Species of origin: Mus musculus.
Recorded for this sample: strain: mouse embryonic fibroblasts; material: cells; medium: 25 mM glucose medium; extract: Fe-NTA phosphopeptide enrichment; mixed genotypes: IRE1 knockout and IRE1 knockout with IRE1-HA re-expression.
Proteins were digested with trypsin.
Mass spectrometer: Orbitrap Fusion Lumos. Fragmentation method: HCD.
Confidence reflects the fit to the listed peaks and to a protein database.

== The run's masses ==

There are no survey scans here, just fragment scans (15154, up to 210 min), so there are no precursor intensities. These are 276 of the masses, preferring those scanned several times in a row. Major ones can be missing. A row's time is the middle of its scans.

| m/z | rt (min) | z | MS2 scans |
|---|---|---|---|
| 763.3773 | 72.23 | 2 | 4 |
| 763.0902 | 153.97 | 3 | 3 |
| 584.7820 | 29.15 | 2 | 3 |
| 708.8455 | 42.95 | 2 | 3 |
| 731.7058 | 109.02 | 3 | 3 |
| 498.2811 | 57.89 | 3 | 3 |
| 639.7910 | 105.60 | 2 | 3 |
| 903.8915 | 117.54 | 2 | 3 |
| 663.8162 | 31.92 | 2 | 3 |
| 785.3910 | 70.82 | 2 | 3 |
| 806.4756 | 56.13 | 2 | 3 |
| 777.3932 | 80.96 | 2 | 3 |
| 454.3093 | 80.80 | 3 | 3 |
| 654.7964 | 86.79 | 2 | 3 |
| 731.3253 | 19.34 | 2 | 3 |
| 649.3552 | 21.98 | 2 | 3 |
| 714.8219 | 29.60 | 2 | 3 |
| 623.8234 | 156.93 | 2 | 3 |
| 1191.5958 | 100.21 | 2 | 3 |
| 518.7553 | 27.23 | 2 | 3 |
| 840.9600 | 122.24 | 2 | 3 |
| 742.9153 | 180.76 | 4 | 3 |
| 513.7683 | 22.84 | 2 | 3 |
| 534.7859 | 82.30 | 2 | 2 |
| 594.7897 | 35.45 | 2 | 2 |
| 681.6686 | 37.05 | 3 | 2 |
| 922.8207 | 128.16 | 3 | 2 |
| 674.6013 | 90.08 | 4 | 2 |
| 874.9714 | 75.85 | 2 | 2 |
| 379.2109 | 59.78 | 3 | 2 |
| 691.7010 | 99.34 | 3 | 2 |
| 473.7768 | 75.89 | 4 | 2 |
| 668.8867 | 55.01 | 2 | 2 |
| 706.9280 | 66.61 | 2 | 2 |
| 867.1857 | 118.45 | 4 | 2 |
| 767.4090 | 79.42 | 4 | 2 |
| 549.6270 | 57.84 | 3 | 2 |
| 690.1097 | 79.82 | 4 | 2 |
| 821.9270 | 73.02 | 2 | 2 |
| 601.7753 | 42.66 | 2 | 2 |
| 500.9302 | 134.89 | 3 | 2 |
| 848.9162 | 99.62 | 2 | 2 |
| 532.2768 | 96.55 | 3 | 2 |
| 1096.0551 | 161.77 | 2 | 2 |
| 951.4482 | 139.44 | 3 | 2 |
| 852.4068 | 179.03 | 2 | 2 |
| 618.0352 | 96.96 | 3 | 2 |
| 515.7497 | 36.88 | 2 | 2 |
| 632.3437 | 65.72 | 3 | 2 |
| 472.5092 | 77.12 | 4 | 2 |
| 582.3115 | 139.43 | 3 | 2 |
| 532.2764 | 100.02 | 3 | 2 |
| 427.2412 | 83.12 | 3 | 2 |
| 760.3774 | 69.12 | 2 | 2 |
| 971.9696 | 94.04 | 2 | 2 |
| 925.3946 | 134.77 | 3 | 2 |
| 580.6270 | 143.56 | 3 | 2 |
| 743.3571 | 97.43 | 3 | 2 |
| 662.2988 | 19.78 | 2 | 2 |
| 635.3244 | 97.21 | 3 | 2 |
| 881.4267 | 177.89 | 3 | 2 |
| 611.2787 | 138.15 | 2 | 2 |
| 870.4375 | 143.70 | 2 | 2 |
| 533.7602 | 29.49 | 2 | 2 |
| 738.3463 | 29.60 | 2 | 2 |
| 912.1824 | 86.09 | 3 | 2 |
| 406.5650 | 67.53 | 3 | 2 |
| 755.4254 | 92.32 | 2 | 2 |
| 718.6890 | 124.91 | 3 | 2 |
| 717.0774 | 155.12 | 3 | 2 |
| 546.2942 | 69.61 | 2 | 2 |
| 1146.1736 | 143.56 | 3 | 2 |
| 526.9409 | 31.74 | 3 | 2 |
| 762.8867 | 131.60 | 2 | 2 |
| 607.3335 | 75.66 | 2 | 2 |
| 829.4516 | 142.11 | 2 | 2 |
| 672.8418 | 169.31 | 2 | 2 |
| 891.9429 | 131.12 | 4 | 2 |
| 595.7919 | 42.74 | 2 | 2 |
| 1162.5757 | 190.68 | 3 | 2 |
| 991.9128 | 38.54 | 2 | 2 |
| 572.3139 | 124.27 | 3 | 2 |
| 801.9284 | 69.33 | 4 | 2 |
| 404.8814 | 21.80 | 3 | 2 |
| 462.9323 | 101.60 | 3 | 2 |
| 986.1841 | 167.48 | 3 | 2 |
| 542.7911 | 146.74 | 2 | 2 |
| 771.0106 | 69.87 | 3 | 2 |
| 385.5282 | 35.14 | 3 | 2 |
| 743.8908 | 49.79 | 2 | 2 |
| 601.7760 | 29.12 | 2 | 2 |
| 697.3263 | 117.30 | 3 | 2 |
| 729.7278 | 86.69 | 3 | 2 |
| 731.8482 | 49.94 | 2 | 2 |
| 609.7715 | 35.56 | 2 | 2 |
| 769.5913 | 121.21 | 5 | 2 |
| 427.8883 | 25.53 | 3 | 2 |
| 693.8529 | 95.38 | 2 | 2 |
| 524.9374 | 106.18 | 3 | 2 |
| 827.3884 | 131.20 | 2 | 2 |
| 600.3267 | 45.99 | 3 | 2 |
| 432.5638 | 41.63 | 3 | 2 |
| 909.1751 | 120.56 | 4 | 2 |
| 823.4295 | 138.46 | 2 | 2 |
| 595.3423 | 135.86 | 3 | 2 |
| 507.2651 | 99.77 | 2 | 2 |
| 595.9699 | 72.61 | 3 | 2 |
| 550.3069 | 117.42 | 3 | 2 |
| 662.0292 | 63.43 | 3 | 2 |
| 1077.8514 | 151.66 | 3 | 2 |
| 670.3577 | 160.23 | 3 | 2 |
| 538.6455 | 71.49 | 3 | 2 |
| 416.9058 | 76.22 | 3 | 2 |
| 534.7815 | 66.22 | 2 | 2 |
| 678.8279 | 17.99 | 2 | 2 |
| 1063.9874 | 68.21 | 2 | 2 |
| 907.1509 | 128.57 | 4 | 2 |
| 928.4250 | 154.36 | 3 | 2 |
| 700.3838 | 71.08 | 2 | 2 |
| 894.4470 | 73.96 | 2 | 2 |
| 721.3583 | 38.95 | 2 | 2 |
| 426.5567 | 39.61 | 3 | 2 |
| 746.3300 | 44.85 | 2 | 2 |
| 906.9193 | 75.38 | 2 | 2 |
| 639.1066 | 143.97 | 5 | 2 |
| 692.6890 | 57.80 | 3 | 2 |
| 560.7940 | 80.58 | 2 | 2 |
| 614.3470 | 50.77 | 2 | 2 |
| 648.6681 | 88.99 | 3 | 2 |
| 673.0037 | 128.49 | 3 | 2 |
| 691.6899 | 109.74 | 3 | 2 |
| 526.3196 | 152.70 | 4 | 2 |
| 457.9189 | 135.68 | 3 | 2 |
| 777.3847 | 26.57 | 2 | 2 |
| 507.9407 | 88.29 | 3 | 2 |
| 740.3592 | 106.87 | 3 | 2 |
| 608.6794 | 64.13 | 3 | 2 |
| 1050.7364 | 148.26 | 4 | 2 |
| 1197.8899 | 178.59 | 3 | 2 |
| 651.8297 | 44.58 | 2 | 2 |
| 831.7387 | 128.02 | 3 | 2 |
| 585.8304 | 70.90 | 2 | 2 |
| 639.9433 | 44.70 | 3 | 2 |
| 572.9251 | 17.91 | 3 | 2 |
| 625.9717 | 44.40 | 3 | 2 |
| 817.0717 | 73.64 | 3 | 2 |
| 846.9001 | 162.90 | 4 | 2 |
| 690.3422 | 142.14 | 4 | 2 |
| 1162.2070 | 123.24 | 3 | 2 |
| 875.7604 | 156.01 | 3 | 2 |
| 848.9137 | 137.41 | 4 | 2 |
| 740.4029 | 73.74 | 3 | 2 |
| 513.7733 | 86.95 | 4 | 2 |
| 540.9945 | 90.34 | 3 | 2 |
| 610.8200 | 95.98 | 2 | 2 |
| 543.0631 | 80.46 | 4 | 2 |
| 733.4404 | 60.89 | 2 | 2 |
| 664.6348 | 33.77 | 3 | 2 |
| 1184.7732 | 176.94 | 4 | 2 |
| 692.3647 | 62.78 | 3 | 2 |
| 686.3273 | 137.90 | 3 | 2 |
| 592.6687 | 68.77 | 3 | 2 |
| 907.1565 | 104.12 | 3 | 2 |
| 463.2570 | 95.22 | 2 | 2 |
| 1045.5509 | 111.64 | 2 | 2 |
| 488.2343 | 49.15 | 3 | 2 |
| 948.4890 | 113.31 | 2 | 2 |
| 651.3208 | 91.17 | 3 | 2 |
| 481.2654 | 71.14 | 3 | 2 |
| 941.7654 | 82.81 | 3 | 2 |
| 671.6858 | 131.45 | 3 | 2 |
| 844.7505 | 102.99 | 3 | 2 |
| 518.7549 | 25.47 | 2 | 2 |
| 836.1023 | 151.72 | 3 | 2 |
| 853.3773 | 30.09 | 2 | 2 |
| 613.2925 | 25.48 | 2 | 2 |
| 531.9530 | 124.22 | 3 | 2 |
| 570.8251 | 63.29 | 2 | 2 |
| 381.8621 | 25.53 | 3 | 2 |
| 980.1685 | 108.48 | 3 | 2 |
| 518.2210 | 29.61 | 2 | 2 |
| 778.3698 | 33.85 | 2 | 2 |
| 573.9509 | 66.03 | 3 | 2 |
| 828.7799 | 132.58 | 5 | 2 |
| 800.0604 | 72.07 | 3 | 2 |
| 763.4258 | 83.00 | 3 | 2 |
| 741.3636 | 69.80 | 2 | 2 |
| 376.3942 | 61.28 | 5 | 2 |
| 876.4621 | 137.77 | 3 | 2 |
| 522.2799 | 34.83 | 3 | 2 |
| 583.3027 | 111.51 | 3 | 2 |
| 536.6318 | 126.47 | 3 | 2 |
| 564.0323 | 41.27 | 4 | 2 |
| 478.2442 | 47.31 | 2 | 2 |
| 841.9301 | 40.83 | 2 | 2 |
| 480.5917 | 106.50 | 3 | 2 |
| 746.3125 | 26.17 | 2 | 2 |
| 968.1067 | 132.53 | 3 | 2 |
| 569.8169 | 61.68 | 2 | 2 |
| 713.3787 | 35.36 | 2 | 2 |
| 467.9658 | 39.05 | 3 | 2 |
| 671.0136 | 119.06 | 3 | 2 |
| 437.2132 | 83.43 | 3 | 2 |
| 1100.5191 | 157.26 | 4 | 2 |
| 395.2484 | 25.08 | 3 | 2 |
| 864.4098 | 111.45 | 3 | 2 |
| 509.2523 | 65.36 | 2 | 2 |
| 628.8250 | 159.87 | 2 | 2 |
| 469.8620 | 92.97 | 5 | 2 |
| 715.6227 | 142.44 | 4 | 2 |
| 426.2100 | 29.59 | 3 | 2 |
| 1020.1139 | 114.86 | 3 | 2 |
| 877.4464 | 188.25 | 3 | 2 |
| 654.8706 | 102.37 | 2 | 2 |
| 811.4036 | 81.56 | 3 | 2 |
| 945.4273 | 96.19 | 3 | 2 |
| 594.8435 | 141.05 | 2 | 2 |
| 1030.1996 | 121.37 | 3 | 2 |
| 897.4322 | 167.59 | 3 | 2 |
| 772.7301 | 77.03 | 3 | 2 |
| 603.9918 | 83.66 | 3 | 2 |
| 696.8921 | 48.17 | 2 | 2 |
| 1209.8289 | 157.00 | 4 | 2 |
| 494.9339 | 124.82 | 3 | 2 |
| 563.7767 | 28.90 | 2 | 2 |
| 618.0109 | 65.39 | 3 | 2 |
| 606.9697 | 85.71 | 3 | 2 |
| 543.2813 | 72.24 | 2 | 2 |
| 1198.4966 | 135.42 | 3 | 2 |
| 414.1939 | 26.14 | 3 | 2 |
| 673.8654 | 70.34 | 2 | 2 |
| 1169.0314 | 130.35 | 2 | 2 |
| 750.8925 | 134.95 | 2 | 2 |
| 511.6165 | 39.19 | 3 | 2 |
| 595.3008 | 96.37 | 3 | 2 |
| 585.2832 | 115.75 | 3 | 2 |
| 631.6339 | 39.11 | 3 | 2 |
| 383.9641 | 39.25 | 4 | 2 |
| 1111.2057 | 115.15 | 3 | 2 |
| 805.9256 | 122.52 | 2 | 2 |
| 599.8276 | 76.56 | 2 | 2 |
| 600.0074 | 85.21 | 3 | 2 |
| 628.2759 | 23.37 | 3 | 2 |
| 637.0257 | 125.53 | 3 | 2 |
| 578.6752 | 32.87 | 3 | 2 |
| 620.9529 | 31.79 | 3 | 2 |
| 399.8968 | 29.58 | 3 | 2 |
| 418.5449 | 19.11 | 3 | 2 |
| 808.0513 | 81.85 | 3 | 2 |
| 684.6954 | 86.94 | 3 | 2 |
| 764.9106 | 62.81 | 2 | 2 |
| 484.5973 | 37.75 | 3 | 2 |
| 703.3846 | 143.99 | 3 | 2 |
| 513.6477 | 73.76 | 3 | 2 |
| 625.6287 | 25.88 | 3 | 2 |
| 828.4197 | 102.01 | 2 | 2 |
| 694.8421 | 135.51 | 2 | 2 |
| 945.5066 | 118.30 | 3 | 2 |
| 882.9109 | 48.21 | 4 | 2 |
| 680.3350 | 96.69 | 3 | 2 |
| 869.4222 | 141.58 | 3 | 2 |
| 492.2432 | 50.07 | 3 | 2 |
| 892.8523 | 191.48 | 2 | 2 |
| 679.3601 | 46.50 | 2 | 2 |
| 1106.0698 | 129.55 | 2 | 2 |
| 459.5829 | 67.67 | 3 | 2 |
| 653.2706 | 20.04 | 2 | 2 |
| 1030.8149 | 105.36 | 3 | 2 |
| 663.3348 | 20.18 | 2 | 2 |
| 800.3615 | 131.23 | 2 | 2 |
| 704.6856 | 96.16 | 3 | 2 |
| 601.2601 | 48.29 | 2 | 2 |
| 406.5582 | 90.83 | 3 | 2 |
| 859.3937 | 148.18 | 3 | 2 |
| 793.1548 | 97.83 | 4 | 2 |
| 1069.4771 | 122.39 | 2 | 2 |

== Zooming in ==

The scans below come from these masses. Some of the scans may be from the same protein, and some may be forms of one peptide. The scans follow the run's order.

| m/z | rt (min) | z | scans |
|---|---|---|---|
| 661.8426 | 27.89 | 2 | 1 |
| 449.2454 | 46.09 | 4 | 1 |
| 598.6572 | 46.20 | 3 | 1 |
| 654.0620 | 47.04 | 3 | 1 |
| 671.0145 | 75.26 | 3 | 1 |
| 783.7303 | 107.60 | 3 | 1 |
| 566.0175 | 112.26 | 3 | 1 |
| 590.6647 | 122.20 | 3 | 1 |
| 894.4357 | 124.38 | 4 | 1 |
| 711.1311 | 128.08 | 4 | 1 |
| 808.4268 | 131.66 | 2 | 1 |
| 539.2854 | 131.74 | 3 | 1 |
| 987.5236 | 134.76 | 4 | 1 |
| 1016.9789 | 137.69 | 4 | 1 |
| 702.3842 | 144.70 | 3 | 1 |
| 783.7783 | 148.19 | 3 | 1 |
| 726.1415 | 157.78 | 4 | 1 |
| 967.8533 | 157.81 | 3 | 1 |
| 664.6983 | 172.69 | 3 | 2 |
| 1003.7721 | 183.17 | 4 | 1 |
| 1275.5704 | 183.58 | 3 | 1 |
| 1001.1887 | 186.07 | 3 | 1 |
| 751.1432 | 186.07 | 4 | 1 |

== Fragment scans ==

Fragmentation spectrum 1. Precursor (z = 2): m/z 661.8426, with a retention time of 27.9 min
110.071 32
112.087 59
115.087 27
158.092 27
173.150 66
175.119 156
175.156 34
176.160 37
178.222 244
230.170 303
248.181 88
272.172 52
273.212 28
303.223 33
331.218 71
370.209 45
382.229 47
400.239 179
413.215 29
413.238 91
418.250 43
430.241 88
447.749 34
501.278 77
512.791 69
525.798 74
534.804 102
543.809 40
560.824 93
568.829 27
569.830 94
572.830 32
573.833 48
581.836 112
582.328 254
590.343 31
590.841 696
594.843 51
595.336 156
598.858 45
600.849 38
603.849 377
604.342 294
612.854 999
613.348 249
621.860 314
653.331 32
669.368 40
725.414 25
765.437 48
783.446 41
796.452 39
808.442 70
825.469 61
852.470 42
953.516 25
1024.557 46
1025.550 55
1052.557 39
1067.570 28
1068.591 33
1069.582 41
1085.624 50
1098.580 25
Peak annotations: y1+ 175.119; y4+ 430.241; y5+ 501.278; y8+ 825.469; y8++ 413.238; b1+ 331.218; y1-NH3+ 158.092; y4-NH3+ 413.215; y8-NH3+ 808.442; y9-H3PO4++ 447.749; b2-H3PO4+ 400.239; b9-H3PO4++ 525.798; a1+ 303.223; precursor-H3PO4++ 612.854; precursor-NH3++ 653.331; Imm-R-NH3 112.087; tag ion 230.170
Best match: [TMT6plex]-TS[Phospho]PARAPGTR, probability 99%
Protein: Metaxin-1 (Mtx1, P47802)

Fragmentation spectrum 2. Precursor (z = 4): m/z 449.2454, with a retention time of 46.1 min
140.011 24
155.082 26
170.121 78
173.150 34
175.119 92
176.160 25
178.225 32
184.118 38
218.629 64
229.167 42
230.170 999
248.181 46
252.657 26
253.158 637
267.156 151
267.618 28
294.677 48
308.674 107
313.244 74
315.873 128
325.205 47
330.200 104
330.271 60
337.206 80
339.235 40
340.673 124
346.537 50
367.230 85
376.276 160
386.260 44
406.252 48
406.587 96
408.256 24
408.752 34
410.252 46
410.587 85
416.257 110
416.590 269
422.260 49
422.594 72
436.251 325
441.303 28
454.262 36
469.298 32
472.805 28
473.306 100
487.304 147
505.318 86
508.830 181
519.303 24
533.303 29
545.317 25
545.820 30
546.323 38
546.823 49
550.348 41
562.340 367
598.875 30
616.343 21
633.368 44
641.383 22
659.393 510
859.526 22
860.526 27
Peak annotations: y1+ 376.276; y2+ 505.318; y3+ 562.340; y4+ 659.393; y4++ 330.200; y5++ 508.830; b1+ 367.230; b1++ 184.118; b2++ 267.618; y2-H2O+ 487.304; y3-NH3+ 545.317; y4-H2O+ 641.383; b2-H3PO4+ 436.251; b2-H3PO4++ 218.629; b3-H3PO4+ 533.303; b3-H3PO4++ 267.156; b4-H3PO4++ 340.673; b5-H3PO4++ 519.303; a1+ 339.235; PG internal 155.082; tag ion 230.170
Best match: [TMT6plex]-HS[Phospho]PM[Oxidation]K[TMT6plex]PGEK[TMT6plex], probability 99%
Protein: DNA ligase 3 (Lig3, P97386)

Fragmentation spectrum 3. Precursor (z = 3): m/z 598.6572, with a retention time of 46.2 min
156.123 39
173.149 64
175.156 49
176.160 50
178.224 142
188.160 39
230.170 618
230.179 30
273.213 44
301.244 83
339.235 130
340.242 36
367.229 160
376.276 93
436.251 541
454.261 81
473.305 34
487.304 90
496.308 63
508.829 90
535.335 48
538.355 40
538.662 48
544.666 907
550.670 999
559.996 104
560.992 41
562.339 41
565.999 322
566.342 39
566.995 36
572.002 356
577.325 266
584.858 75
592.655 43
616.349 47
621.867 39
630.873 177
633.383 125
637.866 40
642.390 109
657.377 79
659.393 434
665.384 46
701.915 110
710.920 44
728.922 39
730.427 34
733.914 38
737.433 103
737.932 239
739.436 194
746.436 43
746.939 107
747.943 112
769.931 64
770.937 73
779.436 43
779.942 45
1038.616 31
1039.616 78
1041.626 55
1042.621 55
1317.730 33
The same neutral mass as scan 2, in a different charge state and at about the same time. Recurring here: scan 2's b1+, y1+, y3+, y4+ and y5++.
Peak annotations: y1+ 376.276; y3+ 562.339; y4+ 659.393; y5++ 508.829; y7++ 630.873; b1+ 367.229; y2-H2O+ 487.304; y7-H2O++ 621.867; y8-H3PO4++ 665.384; b2-H3PO4+ 436.251; a1+ 339.235; precursor-H3PO4+++ 565.999; precursor-CH4SO+++ 577.325; precursor-H2O+++ 592.655; tag ion 230.170
Best match: [TMT6plex]-HS[Phospho]PM[Oxidation]K[TMT6plex]PGEK[TMT6plex], probability 99%
Protein: DNA ligase 3 (Lig3, P97386)

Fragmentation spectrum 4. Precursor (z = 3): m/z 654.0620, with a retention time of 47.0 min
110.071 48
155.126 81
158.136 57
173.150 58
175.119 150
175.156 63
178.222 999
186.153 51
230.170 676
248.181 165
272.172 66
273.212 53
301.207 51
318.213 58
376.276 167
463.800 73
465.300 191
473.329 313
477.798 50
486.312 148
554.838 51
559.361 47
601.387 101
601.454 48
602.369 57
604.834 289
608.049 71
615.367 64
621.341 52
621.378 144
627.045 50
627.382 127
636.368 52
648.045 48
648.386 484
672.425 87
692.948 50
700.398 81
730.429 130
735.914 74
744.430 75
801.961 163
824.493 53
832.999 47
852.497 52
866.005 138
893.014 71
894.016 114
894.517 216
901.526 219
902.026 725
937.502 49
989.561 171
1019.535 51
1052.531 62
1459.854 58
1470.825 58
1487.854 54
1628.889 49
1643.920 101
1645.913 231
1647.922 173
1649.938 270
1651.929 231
Peak annotations: y1+ 376.276; y2+ 473.329; y4+ 601.387; y5+ 672.425; y8+ 989.561; b5++ 486.312; b11+ 1487.854; b11++ 744.430; b5-NH3++ 477.798; b7-NH3++ 554.838; b8-NH3++ 636.368; b10-NH3++ 700.398; b11-NH3+ 1470.825; b11-NH3++ 735.914; a11+ 1459.854; precursor-NH3+++ 648.386; tag ion 230.170
Best match: [TMT6plex]-GK[TMT6plex]GNRPGYAGAPK[TMT6plex], probability 90%
Protein: Lupus La protein homolog (Ssb, P32067)

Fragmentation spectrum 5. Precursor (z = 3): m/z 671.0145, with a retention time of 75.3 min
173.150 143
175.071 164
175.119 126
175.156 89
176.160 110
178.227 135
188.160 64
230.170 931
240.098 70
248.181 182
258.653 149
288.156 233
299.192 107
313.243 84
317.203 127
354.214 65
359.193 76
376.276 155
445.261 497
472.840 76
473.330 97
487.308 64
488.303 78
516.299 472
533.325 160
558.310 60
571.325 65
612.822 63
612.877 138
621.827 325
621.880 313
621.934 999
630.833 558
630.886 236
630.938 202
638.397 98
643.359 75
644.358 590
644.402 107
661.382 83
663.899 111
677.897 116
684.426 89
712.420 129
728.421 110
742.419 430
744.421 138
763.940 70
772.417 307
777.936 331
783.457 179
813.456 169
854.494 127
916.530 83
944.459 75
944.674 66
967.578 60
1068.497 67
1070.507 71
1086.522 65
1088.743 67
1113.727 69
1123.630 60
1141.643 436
Peak annotations: b1+ 317.203; b2+ 445.261; b3+ 516.299; b4+ 644.358; b5+ 772.417; b8++ 677.897; b9++ 742.419; b10++ 777.936; b11++ 813.456; y2-H3PO4+ 175.071; y3-H3PO4+ 288.156; y4-H3PO4+ 359.193; y7-H3PO4+ 916.530; y9-H3PO4+ 1141.643; y9-H3PO4++ 571.325; a3+ 488.303; a5+ 744.421; PQK[TMT6plex]E internal 712.420; PQK[TMT6plex]EA internal 783.457; PQK[TMT6plex]EAA internal 854.494; tag ion 230.170
Best match: [TMT6plex]-SQAQQPQK[TMT6plex]EAALS[Phospho]S, probability 60%; else [TMT6plex]-SQAQQPQK[TMT6plex]EAALSS[Phospho], probability 35%
The fragments leave the site open.
Protein: Protein LSM12 (Lsm12, Q9D0R8)

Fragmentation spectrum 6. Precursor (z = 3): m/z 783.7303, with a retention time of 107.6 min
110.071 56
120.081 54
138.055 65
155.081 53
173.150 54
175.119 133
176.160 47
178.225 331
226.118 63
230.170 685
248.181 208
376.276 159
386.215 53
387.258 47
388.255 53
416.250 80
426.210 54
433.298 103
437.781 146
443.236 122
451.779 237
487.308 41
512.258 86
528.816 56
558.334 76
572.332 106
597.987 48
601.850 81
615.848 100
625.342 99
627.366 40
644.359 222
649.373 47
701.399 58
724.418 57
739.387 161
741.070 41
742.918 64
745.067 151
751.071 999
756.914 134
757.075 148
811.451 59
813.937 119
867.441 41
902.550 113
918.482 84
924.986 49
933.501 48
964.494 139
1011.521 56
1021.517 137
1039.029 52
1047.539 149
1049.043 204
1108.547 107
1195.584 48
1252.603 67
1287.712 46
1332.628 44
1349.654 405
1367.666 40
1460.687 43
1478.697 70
Peak annotations: y1+ 175.119; y4+ 386.215; y5+ 443.236; b1+ 416.250; b2++ 387.258; b3+ 902.550; b3++ 451.779; b5++ 528.816; b6++ 572.332; b7++ 615.848; b8+ 1287.712; b8++ 644.359; b10++ 756.914; b11++ 813.937; y5-NH3+ 426.210; y6-H3PO4+ 512.258; y7-H3PO4+ 625.342; y8-H3PO4+ 739.387; y9-H3PO4+ 867.441; y10-H3PO4+ 964.494; y11-H3PO4+ 1021.517; y12-H3PO4+ 1108.547; y13-H3PO4+ 1195.584; y14-H3PO4+ 1252.603; y15-H3PO4+ 1349.654; y16-H3PO4+ 1478.697; y17-H3PO4++ 918.482; b14-H3PO4++ 933.501; a1+ 388.255; precursor-H3PO4+++ 751.071; PG internal 155.081; PQ internal 226.118; K[TMT6plex]E internal 487.308; tag ion 230.170
Best match: [TMT6plex]-WK[TMT6plex]EPGSSGPQNLS[Phospho]GPGGR, probability 99%
Protein: Nonsense-mediated mRNA decay factor SMG9 (Smg9, Q9DB90)

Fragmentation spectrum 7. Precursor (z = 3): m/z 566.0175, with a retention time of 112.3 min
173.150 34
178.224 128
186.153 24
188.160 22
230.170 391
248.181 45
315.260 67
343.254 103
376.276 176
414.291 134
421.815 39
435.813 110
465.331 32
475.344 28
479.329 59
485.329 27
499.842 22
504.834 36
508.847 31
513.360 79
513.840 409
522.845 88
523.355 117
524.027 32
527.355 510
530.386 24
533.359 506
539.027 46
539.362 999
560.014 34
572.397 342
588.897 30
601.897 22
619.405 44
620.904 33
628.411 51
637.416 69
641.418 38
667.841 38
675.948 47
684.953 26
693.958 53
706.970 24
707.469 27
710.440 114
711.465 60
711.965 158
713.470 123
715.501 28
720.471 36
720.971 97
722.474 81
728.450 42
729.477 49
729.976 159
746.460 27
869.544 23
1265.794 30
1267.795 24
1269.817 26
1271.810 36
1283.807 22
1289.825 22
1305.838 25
Peak annotations: y1+ 376.276; y2+ 475.344; y3+ 572.397; b1+ 343.254; b2+ 414.291; b3+ 513.360; b4++ 435.813; b5++ 479.329; y4-H3PO4+ 641.418; y5-H3PO4+ 728.450; y8-H3PO4++ 628.411; b6-H3PO4++ 513.840; a1+ 315.260; precursor-H3PO4+++ 533.359; precursor-H2O+++ 560.014; tag ion 230.170
Best match: [TMT6plex]-LAVK[TMT6plex]SS[Phospho]PVK[TMT6plex], probability 98%
Protein: DNA ligase 3 (Lig3, P97386)

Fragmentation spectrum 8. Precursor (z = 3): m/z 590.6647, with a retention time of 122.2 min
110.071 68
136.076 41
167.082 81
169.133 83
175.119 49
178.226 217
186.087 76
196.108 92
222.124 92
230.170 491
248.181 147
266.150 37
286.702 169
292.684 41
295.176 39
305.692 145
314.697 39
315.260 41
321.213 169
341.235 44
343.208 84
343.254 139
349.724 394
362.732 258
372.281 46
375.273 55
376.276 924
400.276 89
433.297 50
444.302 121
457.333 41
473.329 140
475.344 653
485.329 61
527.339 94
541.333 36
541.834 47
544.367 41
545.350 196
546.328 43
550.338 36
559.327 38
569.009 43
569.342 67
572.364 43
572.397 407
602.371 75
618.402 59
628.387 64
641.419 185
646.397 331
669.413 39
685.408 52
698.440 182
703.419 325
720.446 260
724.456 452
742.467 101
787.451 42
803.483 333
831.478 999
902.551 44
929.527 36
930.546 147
Peak annotations: y1+ 376.276; y2+ 475.344; y3+ 572.397; y3++ 286.702; b1+ 343.254; b2+ 444.302; b3+ 545.350; b4+ 646.397; b5+ 703.419; b6+ 831.478; b7+ 930.546; y2-H2O+ 457.333; y4-H3PO4+ 641.419; y4-H3PO4++ 321.213; y5-H3PO4+ 742.467; b3-H2O+ 527.339; b4-H2O+ 628.387; b5-H2O+ 685.408; a1+ 315.260; a4+ 618.402; a6+ 803.483; a7+ 902.551; GQ internal 186.087; tag ion 230.170
Best match: [TMT6plex]-LTTTGQVTS[Phospho]PVK[TMT6plex], probability 99%
Protein: DNA ligase 3 (Lig3, P97386)

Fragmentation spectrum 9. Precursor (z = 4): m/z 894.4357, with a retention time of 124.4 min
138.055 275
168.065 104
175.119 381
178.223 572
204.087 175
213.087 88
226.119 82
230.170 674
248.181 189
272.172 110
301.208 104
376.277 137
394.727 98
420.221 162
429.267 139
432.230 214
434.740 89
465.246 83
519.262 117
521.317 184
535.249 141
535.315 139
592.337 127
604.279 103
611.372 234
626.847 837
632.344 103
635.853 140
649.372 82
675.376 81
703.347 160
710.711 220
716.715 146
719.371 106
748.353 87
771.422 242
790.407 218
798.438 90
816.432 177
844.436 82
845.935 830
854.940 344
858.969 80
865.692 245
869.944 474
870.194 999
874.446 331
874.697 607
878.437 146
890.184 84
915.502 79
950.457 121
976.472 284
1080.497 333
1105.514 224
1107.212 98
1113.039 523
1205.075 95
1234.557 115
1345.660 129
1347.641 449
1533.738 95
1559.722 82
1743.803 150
Peak annotations: y1+ 175.119; y6+ 719.371; y7+ 790.407; y9+ 976.472; y10+ 1105.514; y11+ 1234.557; y12+ 1347.641; y14+ 1559.722; y16+ 1743.803; y17++ 950.457; y20++ 1113.039; b2+ 432.230; b3+ 519.262; b4+ 632.344; b5++ 394.727; b8++ 535.315; b9++ 592.337; b5-NH3+ 771.422; b6-NH3++ 434.740; b10-H3PO4++ 626.847; b11-H3PO4++ 675.376; precursor-H3PO4++++ 869.944; precursor-NH3++++ 890.184; tag ion 230.170; precursor-H3PO4++++ isotope 870.194
Best match: [TMT6plex]-SDSLRPALNS[Phospho]PVERPSPDLEEGEASVQTER, probability 98%
Protein: E3 ubiquitin-protein ligase AMFR (Amfr, Q9R049)

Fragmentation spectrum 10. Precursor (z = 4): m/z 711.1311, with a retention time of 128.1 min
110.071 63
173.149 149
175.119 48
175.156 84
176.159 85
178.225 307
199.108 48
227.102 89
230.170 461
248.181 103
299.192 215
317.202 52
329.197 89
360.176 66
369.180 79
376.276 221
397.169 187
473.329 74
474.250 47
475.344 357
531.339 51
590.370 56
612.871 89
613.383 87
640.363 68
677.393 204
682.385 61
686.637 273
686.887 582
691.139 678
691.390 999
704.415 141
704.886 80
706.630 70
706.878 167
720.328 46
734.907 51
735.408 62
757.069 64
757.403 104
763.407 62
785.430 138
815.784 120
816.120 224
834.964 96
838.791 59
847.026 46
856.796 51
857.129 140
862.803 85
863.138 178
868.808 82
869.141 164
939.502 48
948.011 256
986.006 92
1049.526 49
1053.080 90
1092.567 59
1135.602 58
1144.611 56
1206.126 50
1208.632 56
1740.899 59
Peak annotations: y1+ 376.276; y2+ 475.344; y3+ 590.370; y4+ 704.415; y5++ 531.339; y6++ 612.871; y7++ 677.393; y8++ 734.907; y9++ 785.430; y10++ 834.964; y12++ 948.011; y14++ 1053.080; y17+++ 815.784; b1+ 397.169; b4++ 369.180; b6++ 474.250; y12-NH3++ 939.502; b4-NH3+ 720.328; b4-H2O++ 360.176; precursor-H3PO4++++ 686.637; precursor-H2O++++ 706.630; precursor-NH3++++ 706.878; tag ion 230.170; precursor-H3PO4++++ isotope 686.887; y8++ isotope 735.408; y17+++ isotope 816.120
Best match: [TMT6plex]-S[Phospho]PSRPLPEVTDEYK[TMT6plex]NDVK[TMT6plex], probability 90%; else [TMT6plex]-SPS[Phospho]RPLPEVTDEYK[TMT6plex]NDVK[TMT6plex], probability 10%
The fragments leave the site open.
Protein: Lupus La protein homolog (Ssb, P32067)

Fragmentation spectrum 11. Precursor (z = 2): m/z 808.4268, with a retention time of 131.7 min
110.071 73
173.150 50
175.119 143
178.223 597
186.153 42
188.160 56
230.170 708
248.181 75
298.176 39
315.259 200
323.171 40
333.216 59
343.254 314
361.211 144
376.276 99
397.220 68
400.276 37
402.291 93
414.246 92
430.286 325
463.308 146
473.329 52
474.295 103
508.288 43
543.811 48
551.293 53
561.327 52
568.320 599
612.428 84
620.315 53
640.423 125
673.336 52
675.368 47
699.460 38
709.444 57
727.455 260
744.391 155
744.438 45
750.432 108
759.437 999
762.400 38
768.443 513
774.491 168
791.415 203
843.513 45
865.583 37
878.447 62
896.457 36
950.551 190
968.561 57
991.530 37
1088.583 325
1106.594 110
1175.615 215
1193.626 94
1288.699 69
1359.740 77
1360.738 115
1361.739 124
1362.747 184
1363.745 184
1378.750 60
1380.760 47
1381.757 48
Peak annotations: y1+ 175.119; y4+ 414.246; y6+ 568.320; b1+ 343.254; b2+ 430.286; b4+ 640.423; b5+ 727.455; y4-NH3+ 397.220; y6-NH3+ 551.293; y9-H3PO4+ 791.415; y10-H3PO4+ 878.447; y11-H3PO4+ 991.530; y12-H3PO4+ 1088.583; y13-H3PO4+ 1175.615; b5-H2O+ 709.444; b8-H3PO4+ 950.551; a1+ 315.259; a2+ 402.291; a4+ 612.428; a5+ 699.460; precursor-H3PO4++ 759.437; SPL internal 298.176; PGPA internal 323.171; tag ion 230.170
Best match: [TMT6plex]-LSPLSPGS[Phospho]PGPAAR, probability 99%
Protein: Zinc finger protein AEBP2 (Aebp2, Q9Z248)

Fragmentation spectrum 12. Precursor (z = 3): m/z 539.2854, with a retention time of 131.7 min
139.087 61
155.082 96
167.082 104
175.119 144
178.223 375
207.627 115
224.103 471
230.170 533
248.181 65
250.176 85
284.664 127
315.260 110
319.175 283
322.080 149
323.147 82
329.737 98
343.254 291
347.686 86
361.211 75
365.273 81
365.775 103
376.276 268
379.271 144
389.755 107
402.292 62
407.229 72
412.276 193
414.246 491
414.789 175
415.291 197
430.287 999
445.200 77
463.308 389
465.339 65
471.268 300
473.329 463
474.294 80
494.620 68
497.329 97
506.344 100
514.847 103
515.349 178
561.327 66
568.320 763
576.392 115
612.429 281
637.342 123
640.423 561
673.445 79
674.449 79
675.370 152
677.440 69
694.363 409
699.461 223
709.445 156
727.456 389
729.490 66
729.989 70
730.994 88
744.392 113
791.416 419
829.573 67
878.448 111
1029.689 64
Same neutral mass as scan 11, at another charge and at about the same time. Shared peaks include scan 11's b1+, b2+, b4+, b5+, y1+, y4+ and y6+.
Peak annotations: y1+ 175.119; y4+ 414.246; y4++ 207.627; y5+ 471.268; y6+ 568.320; y6++ 284.664; y9++ 445.200; b1+ 343.254; b2+ 430.287; b4+ 640.423; b5+ 727.456; y7-H3PO4+ 637.342; y7-H3PO4++ 319.175; y8-H3PO4+ 694.363; y8-H3PO4++ 347.686; y9-H3PO4+ 791.416; y10-H3PO4+ 878.448; b2-H2O+ 412.276; b5-H2O+ 709.445; a1+ 315.260; a2+ 402.292; a4+ 612.429; a5+ 699.461; PG internal 155.082; PGS[Phospho] internal 322.080; tag ion 230.170
Best match: [TMT6plex]-LSPLSPGS[Phospho]PGPAAR, probability 99%
Protein: Zinc finger protein AEBP2 (Aebp2, Q9Z248)

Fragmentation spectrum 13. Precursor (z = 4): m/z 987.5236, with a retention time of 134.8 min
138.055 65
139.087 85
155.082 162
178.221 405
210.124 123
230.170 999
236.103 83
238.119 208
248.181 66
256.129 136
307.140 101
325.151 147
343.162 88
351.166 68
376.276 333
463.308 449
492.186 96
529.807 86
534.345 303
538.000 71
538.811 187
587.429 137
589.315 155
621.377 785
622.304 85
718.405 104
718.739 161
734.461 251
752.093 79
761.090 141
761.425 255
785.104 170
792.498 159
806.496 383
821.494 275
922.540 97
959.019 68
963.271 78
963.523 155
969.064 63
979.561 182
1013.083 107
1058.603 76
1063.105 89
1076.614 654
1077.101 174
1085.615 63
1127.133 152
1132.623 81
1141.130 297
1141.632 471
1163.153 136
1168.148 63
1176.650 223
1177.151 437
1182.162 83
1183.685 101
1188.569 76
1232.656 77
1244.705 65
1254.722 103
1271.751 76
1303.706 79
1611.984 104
Peak annotations: y1+ 376.276; y2+ 463.308; y3+ 534.345; y4+ 621.377; y5+ 734.461; y6+ 821.494; y7+ 922.540; y8+ 979.561; y9+ 1076.614; y9++ 538.811; y11+ 1244.705; b1+ 587.429; b7+ 1183.685; b8+ 1254.722; b9+ 1611.984; b9++ 806.496; b9+++ 538.000; b12++ 969.064; b14++ 1077.101; b14+++ 718.405; b15++ 1141.130; b15+++ 761.090; b16++ 1176.650; y9-H2O+ 1058.603; y9-H2O++ 529.807; b15-NH3++ 1132.623; PG internal 155.082; APS-H2O internal 238.119; APS internal 256.129; PGTS internal 343.162; tag ion 230.170; b14+++ isotope 718.739; b15+++ isotope 761.425; b15++ isotope 1141.632; b16++ isotope 1177.151
Best match: [TMT6plex]-K[TMT6plex]FSGFSAAK[TMT6plex]PNNSEQAPSS[Phospho]PAPGTSLSASK[TMT6plex], probability 80%; else [TMT6plex]-K[TMT6plex]FSGFSAAK[TMT6plex]PNNSEQAPS[Phospho]SPAPGTSLSASK[TMT6plex], probability 15%
The fragments leave the site open.
Protein: DNA ligase 3 (Lig3, P97386)

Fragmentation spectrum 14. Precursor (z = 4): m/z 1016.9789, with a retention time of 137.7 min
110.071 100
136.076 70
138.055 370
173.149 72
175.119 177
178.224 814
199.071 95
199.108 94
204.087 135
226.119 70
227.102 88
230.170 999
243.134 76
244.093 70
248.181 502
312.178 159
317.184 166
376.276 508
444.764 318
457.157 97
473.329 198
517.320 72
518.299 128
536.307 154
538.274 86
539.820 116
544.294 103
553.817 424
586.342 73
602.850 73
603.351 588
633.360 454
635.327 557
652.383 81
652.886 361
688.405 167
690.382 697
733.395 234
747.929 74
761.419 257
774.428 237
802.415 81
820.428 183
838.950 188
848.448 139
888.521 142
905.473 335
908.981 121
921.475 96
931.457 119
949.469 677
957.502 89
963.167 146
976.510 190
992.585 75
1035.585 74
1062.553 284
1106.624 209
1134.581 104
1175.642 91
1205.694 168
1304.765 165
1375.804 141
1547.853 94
Peak annotations: y1+ 376.276; y2+ 536.307; y3+ 633.360; y3++ 317.184; y4+ 690.382; y5+ 761.419; y6+ 848.448; y7+ 905.473; y8+ 976.510; y10+ 1134.581; b4+ 888.521; b4++ 444.764; b5+ 1035.585; b5++ 518.299; b6+ 1106.624; b6++ 553.817; b7+ 1205.694; b7++ 603.351; b8+ 1304.765; b8++ 652.886; b9+ 1375.804; b9++ 688.405; b11+ 1547.853; b11++ 774.428; b12++ 838.950; b14-H3PO4++ 908.981; b15-H3PO4++ 957.502; PT internal 199.108; AGP internal 226.119; EN internal 244.093; tag ion 230.170
Best match: [TMT6plex]-DK[TMT6plex]ADFAVVAGDEAS[Phospho]PTTGGSSGENEGTAGSAGPC[Carbamidomethyl]K[TMT6plex], probability 95%
Protein: DNA ligase 3 (Lig3, P97386)

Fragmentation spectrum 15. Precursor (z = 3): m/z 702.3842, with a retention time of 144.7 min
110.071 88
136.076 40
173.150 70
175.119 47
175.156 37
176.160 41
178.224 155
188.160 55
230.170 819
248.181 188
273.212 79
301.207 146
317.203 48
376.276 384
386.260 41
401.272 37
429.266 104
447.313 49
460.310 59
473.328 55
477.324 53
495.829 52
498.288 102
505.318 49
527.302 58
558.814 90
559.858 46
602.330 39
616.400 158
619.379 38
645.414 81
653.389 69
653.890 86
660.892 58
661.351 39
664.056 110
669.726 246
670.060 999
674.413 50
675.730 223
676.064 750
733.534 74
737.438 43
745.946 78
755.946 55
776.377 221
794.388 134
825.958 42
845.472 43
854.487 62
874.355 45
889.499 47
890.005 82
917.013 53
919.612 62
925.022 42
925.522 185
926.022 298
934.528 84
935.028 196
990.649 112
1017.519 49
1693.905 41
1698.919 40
Peak annotations: y1+ 376.276; y2+ 733.534; y3+ 919.612; y3++ 460.310; y4+ 990.649; y4++ 495.829; y5++ 559.858; y6++ 616.400; b1+ 301.207; b2+ 429.266; b5+ 874.355; b3-H3PO4+ 498.288; b4-H3PO4+ 661.351; b5-H3PO4+ 776.377; b7-H3PO4+ 1017.519; a1+ 273.212; a2+ 401.272; precursor-H3PO4+++ 669.726; Imm-Y 136.076; tag ion 230.170
Best match: [TMT6plex]-AQS[Phospho]YDIQAWK[TMT6plex]K[TMT6plex], probability 99%
Protein: PH-interacting protein (Phip, Q8VDD9)

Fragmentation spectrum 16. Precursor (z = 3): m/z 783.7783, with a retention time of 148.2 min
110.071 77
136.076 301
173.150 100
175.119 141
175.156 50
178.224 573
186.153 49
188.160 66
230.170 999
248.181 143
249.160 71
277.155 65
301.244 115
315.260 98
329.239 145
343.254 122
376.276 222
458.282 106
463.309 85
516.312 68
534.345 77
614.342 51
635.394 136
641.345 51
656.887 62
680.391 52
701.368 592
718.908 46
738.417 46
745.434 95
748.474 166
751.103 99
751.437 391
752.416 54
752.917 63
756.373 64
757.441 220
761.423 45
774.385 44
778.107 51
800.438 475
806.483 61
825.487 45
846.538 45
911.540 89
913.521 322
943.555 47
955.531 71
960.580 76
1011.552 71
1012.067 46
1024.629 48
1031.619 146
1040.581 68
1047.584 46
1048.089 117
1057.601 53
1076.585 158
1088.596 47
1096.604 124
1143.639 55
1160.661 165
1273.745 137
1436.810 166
Peak annotations: y1+ 175.119; y6+ 846.538; y7+ 960.580; y8+ 1031.619; y8++ 516.312; y9+ 1160.661; y10+ 1273.745; y11+ 1436.810; y11++ 718.908; b1+ 329.239; b2+ 458.282; b5+ 701.368; b6+ 800.438; b7+ 913.521; b8+ 1076.585; y7-NH3+ 943.555; y9-NH3+ 1143.639; a1+ 301.244; precursor-NH3+++ 778.107; Imm-Y 136.076; tag ion 230.170
Best match: [TMT6plex]-VEAGDVIYIEANSGAVK[TMT6plex]R, probability 99%
Protein: RuvB-like 1 (Ruvbl1, P60122)

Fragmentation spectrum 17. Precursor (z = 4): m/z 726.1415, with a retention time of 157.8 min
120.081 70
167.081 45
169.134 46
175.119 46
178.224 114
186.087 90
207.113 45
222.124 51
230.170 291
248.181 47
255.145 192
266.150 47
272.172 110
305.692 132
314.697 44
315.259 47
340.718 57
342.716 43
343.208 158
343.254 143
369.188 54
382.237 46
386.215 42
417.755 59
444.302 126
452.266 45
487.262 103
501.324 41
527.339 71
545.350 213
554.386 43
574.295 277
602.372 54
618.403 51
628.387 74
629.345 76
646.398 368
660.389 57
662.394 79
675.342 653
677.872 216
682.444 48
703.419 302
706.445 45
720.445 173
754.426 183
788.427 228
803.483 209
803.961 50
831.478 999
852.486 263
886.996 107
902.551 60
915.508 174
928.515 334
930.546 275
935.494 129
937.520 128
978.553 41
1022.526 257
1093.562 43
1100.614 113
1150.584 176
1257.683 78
Against scan 8, the neutral mass is about 1131.56 Da heavier. Shared peaks include that scan's b1+, b2+, b3+, b4+, b5+, b6+ and b7+. Shifted by that mass, divided by the ion's charge: scan 8's y3++ to 852.486 (y14++ here).
Peak annotations: y1+ 175.119; y2+ 272.172; y3+ 386.215; y4+ 487.262; y5+ 574.295; y6+ 675.342; y7+ 788.427; y8+ 935.494; y9+ 1022.526; y10+ 1093.562; y11+ 1150.584; y12++ 754.426; y13++ 803.961; y14++ 852.486; b1+ 343.254; b2+ 444.302; b3+ 545.350; b4+ 646.398; b5+ 703.419; b6+ 831.478; b7+ 930.546; y2-NH3+ 255.145; y3-NH3+ 369.188; y15-H3PO4++ 886.996; y16-H3PO4++ 937.520; b3-H2O+ 527.339; b4-H2O+ 628.387; b9-H3PO4+ 1100.614; a1+ 315.259; a4+ 618.403; a6+ 803.483; a7+ 902.551; GQ internal 186.087; PVK[TMT6plex] internal 554.386; PVK[TMT6plex]GA internal 682.444; Imm-F 120.081; tag ion 230.170
Best match: [TMT6plex]-LTTTGQVTS[Phospho]PVK[TMT6plex]GASFITSTNPR, probability 98%
Protein: DNA ligase 3 (Lig3, P97386)

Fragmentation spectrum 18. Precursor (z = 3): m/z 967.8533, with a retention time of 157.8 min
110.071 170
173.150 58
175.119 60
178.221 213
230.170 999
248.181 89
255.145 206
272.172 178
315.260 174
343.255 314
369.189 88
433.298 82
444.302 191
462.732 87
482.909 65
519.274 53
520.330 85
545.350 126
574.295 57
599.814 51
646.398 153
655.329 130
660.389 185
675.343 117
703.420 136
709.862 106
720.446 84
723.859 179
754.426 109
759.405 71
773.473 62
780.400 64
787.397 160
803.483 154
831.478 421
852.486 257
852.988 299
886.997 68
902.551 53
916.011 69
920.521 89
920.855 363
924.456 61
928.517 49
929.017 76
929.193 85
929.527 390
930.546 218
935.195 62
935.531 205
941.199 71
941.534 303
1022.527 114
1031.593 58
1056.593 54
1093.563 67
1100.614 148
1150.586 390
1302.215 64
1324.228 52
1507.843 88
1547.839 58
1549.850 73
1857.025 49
The same neutral mass as scan 17, in a different charge state and at about the same time. Shared peaks include scan 17's y2+, y5+, y6+, y9+, y10+, y11+, y12++ and y14++.
Peak annotations: y1+ 175.119; y2+ 272.172; y5+ 574.295; y6+ 675.343; y9+ 1022.527; y10+ 1093.563; y11+ 1150.586; y12+ 1507.843; y12++ 754.426; y14++ 852.486; b1+ 343.255; b2+ 444.302; b3+ 545.350; b4+ 646.398; b5+ 703.420; b6+ 831.478; b7+ 930.546; b8+ 1031.593; y2-NH3+ 255.145; y3-NH3+ 369.189; y15-H3PO4++ 886.997; b9-H3PO4+ 1100.614; a1+ 315.260; a6+ 803.483; a7+ 902.551; precursor-H3PO4+++ 935.195; tag ion 230.170; y14++ isotope 852.988
Best match: [TMT6plex]-LTTTGQVTS[Phospho]PVK[TMT6plex]GASFITSTNPR, probability 99%
Protein: DNA ligase 3 (Lig3, P97386)

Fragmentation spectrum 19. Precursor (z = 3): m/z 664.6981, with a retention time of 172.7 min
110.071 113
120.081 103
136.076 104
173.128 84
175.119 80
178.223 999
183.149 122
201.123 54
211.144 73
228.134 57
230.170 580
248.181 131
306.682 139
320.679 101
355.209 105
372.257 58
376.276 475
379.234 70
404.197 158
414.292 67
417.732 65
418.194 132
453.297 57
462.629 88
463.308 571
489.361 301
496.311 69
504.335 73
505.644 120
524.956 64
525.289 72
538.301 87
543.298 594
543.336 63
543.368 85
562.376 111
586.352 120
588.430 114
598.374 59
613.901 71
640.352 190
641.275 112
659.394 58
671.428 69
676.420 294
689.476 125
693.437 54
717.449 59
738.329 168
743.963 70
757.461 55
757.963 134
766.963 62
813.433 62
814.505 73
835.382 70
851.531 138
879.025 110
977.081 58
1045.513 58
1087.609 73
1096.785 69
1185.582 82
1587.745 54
Peak annotations: y1+ 376.276; y2+ 463.308; y3+ 562.376; y4+ 676.420; b3+ 641.275; b4+ 738.329; b5+ 835.382; b7+ 1045.513; y4-NH3+ 659.394; b3-H3PO4+ 543.298; b4-H3PO4+ 640.352; b9-H2O+ 1185.582; PPLA internal 379.234; tag ion 230.170
Best match: [TMT6plex]-TET[Phospho]PPPLASLNVSK[TMT6plex], probability 90%; else [TMT6plex]-T[Phospho]ETPPPLASLNVSK[TMT6plex], probability 10%
The fragments leave the site open.
Protein: Protein LSM12 (Lsm12, Q9D0R8)

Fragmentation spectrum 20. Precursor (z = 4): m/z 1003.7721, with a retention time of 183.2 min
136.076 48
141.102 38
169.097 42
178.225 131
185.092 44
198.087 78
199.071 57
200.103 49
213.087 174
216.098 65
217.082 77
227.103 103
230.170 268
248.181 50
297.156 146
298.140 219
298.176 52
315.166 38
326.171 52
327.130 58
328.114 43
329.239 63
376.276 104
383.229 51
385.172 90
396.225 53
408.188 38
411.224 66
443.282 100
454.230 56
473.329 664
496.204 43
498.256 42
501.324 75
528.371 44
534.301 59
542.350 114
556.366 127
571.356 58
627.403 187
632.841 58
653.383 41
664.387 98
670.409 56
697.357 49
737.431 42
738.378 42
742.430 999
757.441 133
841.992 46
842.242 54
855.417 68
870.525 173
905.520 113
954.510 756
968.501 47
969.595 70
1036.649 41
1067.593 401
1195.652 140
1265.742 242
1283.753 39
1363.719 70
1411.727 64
Peak annotations: y1+ 376.276; y2+ 473.329; y5+ 855.417; y6+ 968.501; y10+ 1363.719; b1+ 329.239; b2+ 443.282; b3+ 556.366; b4+ 627.403; b5+ 742.430; b7+ 954.510; b8+ 1067.593; b9+ 1195.652; b11+ 1411.727; y3-H3PO4+ 542.350; y4-H3PO4+ 670.409; y5-H3PO4+ 757.441; y6-H3PO4+ 870.525; y7-H3PO4+ 969.595; y10-H3PO4+ 1265.742; a3+ 528.371; PA-CO internal 141.102; PA internal 169.097; SP internal 185.092; QS-H2O internal 198.087; SE-H2O internal 199.071; AQ internal 200.103; DP internal 213.087; QS internal 216.098; SE internal 217.082; PE internal 227.103; QPA internal 297.156; PEA internal 298.140; SVQ internal 315.166; PDI internal 326.171; DPD internal 328.114; SPEA internal 385.172; PAQV internal 396.225; PEAI internal 411.224; PDIQ internal 454.230; tag ion 230.170
Best match: [TMT6plex]-VNIADPDIQSEVSVQSPEAIAQQPAQVLSQS[Phospho]PK[TMT6plex], probability 98%
Protein: ATP-dependent DNA helicase Q4 (Recql4, Q75NR7)

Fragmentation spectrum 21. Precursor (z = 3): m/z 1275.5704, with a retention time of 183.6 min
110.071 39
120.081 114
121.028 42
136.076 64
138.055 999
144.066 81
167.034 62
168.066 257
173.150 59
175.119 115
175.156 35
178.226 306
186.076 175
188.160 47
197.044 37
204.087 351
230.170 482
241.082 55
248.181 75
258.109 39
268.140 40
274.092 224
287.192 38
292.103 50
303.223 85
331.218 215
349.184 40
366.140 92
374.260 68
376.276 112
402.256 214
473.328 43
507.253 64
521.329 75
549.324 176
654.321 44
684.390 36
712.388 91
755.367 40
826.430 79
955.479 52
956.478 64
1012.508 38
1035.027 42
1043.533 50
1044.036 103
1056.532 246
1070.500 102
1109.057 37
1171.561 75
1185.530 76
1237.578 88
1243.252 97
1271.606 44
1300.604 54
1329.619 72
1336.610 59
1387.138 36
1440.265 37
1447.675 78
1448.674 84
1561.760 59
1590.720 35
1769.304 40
Peak annotations: y1+ 175.119; y3+ 349.184; y5+ 507.253; y6+ 654.321; y7+ 755.367; y10+ 1056.532; y11+ 1171.561; y12+ 1300.604; y13+ 1447.675; y18++ 1043.533; b1+ 331.218; b2+ 402.256; b3+ 549.324; b4+ 712.388; b5+ 826.430; b6+ 955.479; b7+ 1070.500; b8+ 1185.530; y18-NH3++ 1035.027; y22-H3PO4++ 1271.606; a1+ 303.223; a2+ 374.260; a3+ 521.329; a4+ 684.390; Imm-F 120.081; Imm-Y 136.076; tag ion 230.170; y18++ isotope 1044.036; y13+ isotope 1448.674
Best match: [TMT6plex]-TAFYNEDDS[Phospho]EEEQRQLLFEDTSLTFGTSSR, probability 99%
Protein: PH-interacting protein (Phip, Q8VDD9)

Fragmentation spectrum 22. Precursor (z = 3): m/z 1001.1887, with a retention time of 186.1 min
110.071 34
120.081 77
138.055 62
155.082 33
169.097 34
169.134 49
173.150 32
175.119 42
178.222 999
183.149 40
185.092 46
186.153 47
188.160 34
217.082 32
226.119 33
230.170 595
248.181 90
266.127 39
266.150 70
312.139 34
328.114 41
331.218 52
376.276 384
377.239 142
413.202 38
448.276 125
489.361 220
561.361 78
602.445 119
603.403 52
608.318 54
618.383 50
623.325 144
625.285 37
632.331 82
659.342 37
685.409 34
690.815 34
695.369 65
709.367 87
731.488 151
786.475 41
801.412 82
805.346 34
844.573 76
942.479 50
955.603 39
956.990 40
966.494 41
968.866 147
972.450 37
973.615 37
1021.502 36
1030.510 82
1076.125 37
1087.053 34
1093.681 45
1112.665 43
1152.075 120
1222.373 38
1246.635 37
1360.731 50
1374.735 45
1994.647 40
Peak annotations: y1+ 376.276; y2+ 489.361; y3+ 602.445; y4+ 731.488; y5+ 844.573; y6+ 973.615; b1+ 377.239; b2+ 448.276; b3+ 561.361; b4+ 618.383; b10++ 632.331; y6-H2O+ 955.603; b10-NH3+ 1246.635; b10-H2O++ 623.325; b12-H3PO4++ 709.367; b14-H3PO4++ 801.412; b18-H3PO4++ 1030.510; b19-H3PO4++ 1087.053; PSVE internal 413.202; Imm-F 120.081; tag ion 230.170
Best match: [TMT6plex]-FALGSSREADT[Phospho]APSVETEIEILK[TMT6plex], probability 55%; else [TMT6plex]-FALGS[Phospho]SREADTAPSVETEIEILK[TMT6plex], probability 20%; else [TMT6plex]-FALGSS[Phospho]READTAPSVETEIEILK[TMT6plex], probability 15%; else [TMT6plex]-FALGSSREADTAPS[Phospho]VETEIEILK[TMT6plex], probability 10%
The fragments leave the site open.
Protein: Serine/threonine-protein kinase Chk2 (Chek2, Q9Z265)

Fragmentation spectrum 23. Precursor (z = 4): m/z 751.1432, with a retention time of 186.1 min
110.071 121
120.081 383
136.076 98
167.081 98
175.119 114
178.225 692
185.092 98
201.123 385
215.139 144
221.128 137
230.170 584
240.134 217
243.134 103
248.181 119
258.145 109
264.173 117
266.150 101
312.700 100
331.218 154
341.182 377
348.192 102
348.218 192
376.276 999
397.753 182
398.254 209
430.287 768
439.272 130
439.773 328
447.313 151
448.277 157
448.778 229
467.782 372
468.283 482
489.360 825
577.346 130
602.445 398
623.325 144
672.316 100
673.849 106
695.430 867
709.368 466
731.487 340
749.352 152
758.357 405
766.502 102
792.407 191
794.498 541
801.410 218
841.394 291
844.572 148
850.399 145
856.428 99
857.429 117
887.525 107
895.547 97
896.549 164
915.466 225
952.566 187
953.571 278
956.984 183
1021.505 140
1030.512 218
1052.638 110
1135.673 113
Peak annotations: y1+ 376.276; y2+ 489.360; y3+ 602.445; y4+ 731.487; y5+ 844.572; b2+ 448.277; b10++ 672.316; b12++ 758.357; b14++ 850.399; b10-H3PO4++ 623.325; b11-H3PO4++ 673.849; b12-H3PO4++ 709.368; b12-H2O++ 749.352; b14-H3PO4++ 801.410; b14-H2O++ 841.394; b16-H3PO4++ 915.466; b18-H3PO4++ 1030.512; Imm-F 120.081; tag ion 230.170
Best match: [TMT6plex]-FALGS[Phospho]SREADTAPSVETEIEILK[TMT6plex], probability 65%; else [TMT6plex]-FALGSS[Phospho]READTAPSVETEIEILK[TMT6plex], probability 30%
The fragments leave the site open.
Protein: Serine/threonine-protein kinase Chk2 (Chek2, Q9Z265)

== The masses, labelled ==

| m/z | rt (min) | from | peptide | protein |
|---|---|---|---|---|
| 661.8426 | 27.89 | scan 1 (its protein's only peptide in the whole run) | [TMT6plex]-TS[Phospho]PARAPGTR | Mtx1 (rests on one peptide) |
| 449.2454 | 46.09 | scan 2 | [TMT6plex]-HS[Phospho]PM[Oxidation]K[TMT6plex]PGEK[TMT6plex] | Lig3 |
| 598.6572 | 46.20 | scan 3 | [TMT6plex]-HS[Phospho]PM[Oxidation]K[TMT6plex]PGEK[TMT6plex] | Lig3 |
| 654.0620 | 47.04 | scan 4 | [TMT6plex]-GK[TMT6plex]GNRPGYAGAPK[TMT6plex] | Ssb |
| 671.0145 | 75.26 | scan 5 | [TMT6plex]-SQAQQPQK[TMT6plex]EAALS[Phospho]S (site uncertain) | Lsm12 |
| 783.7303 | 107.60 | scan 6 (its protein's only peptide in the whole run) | [TMT6plex]-WK[TMT6plex]EPGSSGPQNLS[Phospho]GPGGR | Smg9 (rests on one peptide) |
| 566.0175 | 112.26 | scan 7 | [TMT6plex]-LAVK[TMT6plex]SS[Phospho]PVK[TMT6plex] | Lig3 |
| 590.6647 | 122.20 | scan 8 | [TMT6plex]-LTTTGQVTS[Phospho]PVK[TMT6plex] | Lig3 |
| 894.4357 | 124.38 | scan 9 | [TMT6plex]-SDSLRPALNS[Phospho]PVERPSPDLEEGEASVQTER | Amfr |
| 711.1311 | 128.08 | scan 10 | [TMT6plex]-S[Phospho]PSRPLPEVTDEYK[TMT6plex]NDVK[TMT6plex] (site uncertain) | Ssb |
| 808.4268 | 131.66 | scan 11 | [TMT6plex]-LSPLSPGS[Phospho]PGPAAR | Aebp2 |
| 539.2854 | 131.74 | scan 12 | [TMT6plex]-LSPLSPGS[Phospho]PGPAAR | Aebp2 |
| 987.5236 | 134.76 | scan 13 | [TMT6plex]-K[TMT6plex]FSGFSAAK[TMT6plex]PNNSEQAPSS[Phospho]PAPGTSLSASK[TMT6plex] (site uncertain) | Lig3 |
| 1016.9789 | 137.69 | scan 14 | [TMT6plex]-DK[TMT6plex]ADFAVVAGDEAS[Phospho]PTTGGSSGENEGTAGSAGPC[Carbamidomethyl]K[TMT6plex] | Lig3 |
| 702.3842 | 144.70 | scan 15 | [TMT6plex]-AQS[Phospho]YDIQAWK[TMT6plex]K[TMT6plex] | Phip |
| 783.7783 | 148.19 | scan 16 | [TMT6plex]-VEAGDVIYIEANSGAVK[TMT6plex]R | Ruvbl1 |
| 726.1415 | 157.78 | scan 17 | [TMT6plex]-LTTTGQVTS[Phospho]PVK[TMT6plex]GASFITSTNPR | Lig3 |
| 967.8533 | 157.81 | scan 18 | [TMT6plex]-LTTTGQVTS[Phospho]PVK[TMT6plex]GASFITSTNPR | Lig3 |
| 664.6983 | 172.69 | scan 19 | [TMT6plex]-TET[Phospho]PPPLASLNVSK[TMT6plex] (site uncertain) | Lsm12 |
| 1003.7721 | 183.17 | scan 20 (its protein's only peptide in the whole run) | [TMT6plex]-VNIADPDIQSEVSVQSPEAIAQQPAQVLSQS[Phospho]PK[TMT6plex] | Recql4 (rests on one peptide) |
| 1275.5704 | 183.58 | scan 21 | [TMT6plex]-TAFYNEDDS[Phospho]EEEQRQLLFEDTSLTFGTSSR | Phip |
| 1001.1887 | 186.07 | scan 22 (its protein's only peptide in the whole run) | [TMT6plex]-FALGSSREADT[Phospho]APSVETEIEILK[TMT6plex] (site uncertain) | Chek2 (rests on one peptide) |
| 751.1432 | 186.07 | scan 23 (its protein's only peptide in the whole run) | [TMT6plex]-FALGS[Phospho]SREADTAPSVETEIEILK[TMT6plex] (site uncertain) | Chek2 (rests on one peptide) |

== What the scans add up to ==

- Scans 2, 3, 7, 8, 13, 14, 17 and 18: 6 peptides of DNA ligase 3 (Lig3, P97386). These scans cover residues 203-255, 839-873 and 905-922 of its 1015 residues.
- Scans 4 and 10: 2 peptides of Lupus La protein homolog (Ssb, P32067). These scans cover residues 92-109 and 355-367 of its 415 residues.
- Scans 5 and 19: 2 peptides of Protein LSM12 (Lsm12, Q9D0R8). These scans cover residues 73-86 and 182-195 of its 195 residues.
- Scans 15 and 21: 2 peptides of PH-interacting protein (Phip, Q8VDD9). These scans cover residues 1313-1323 and 1775-1804 of its 1821 residues.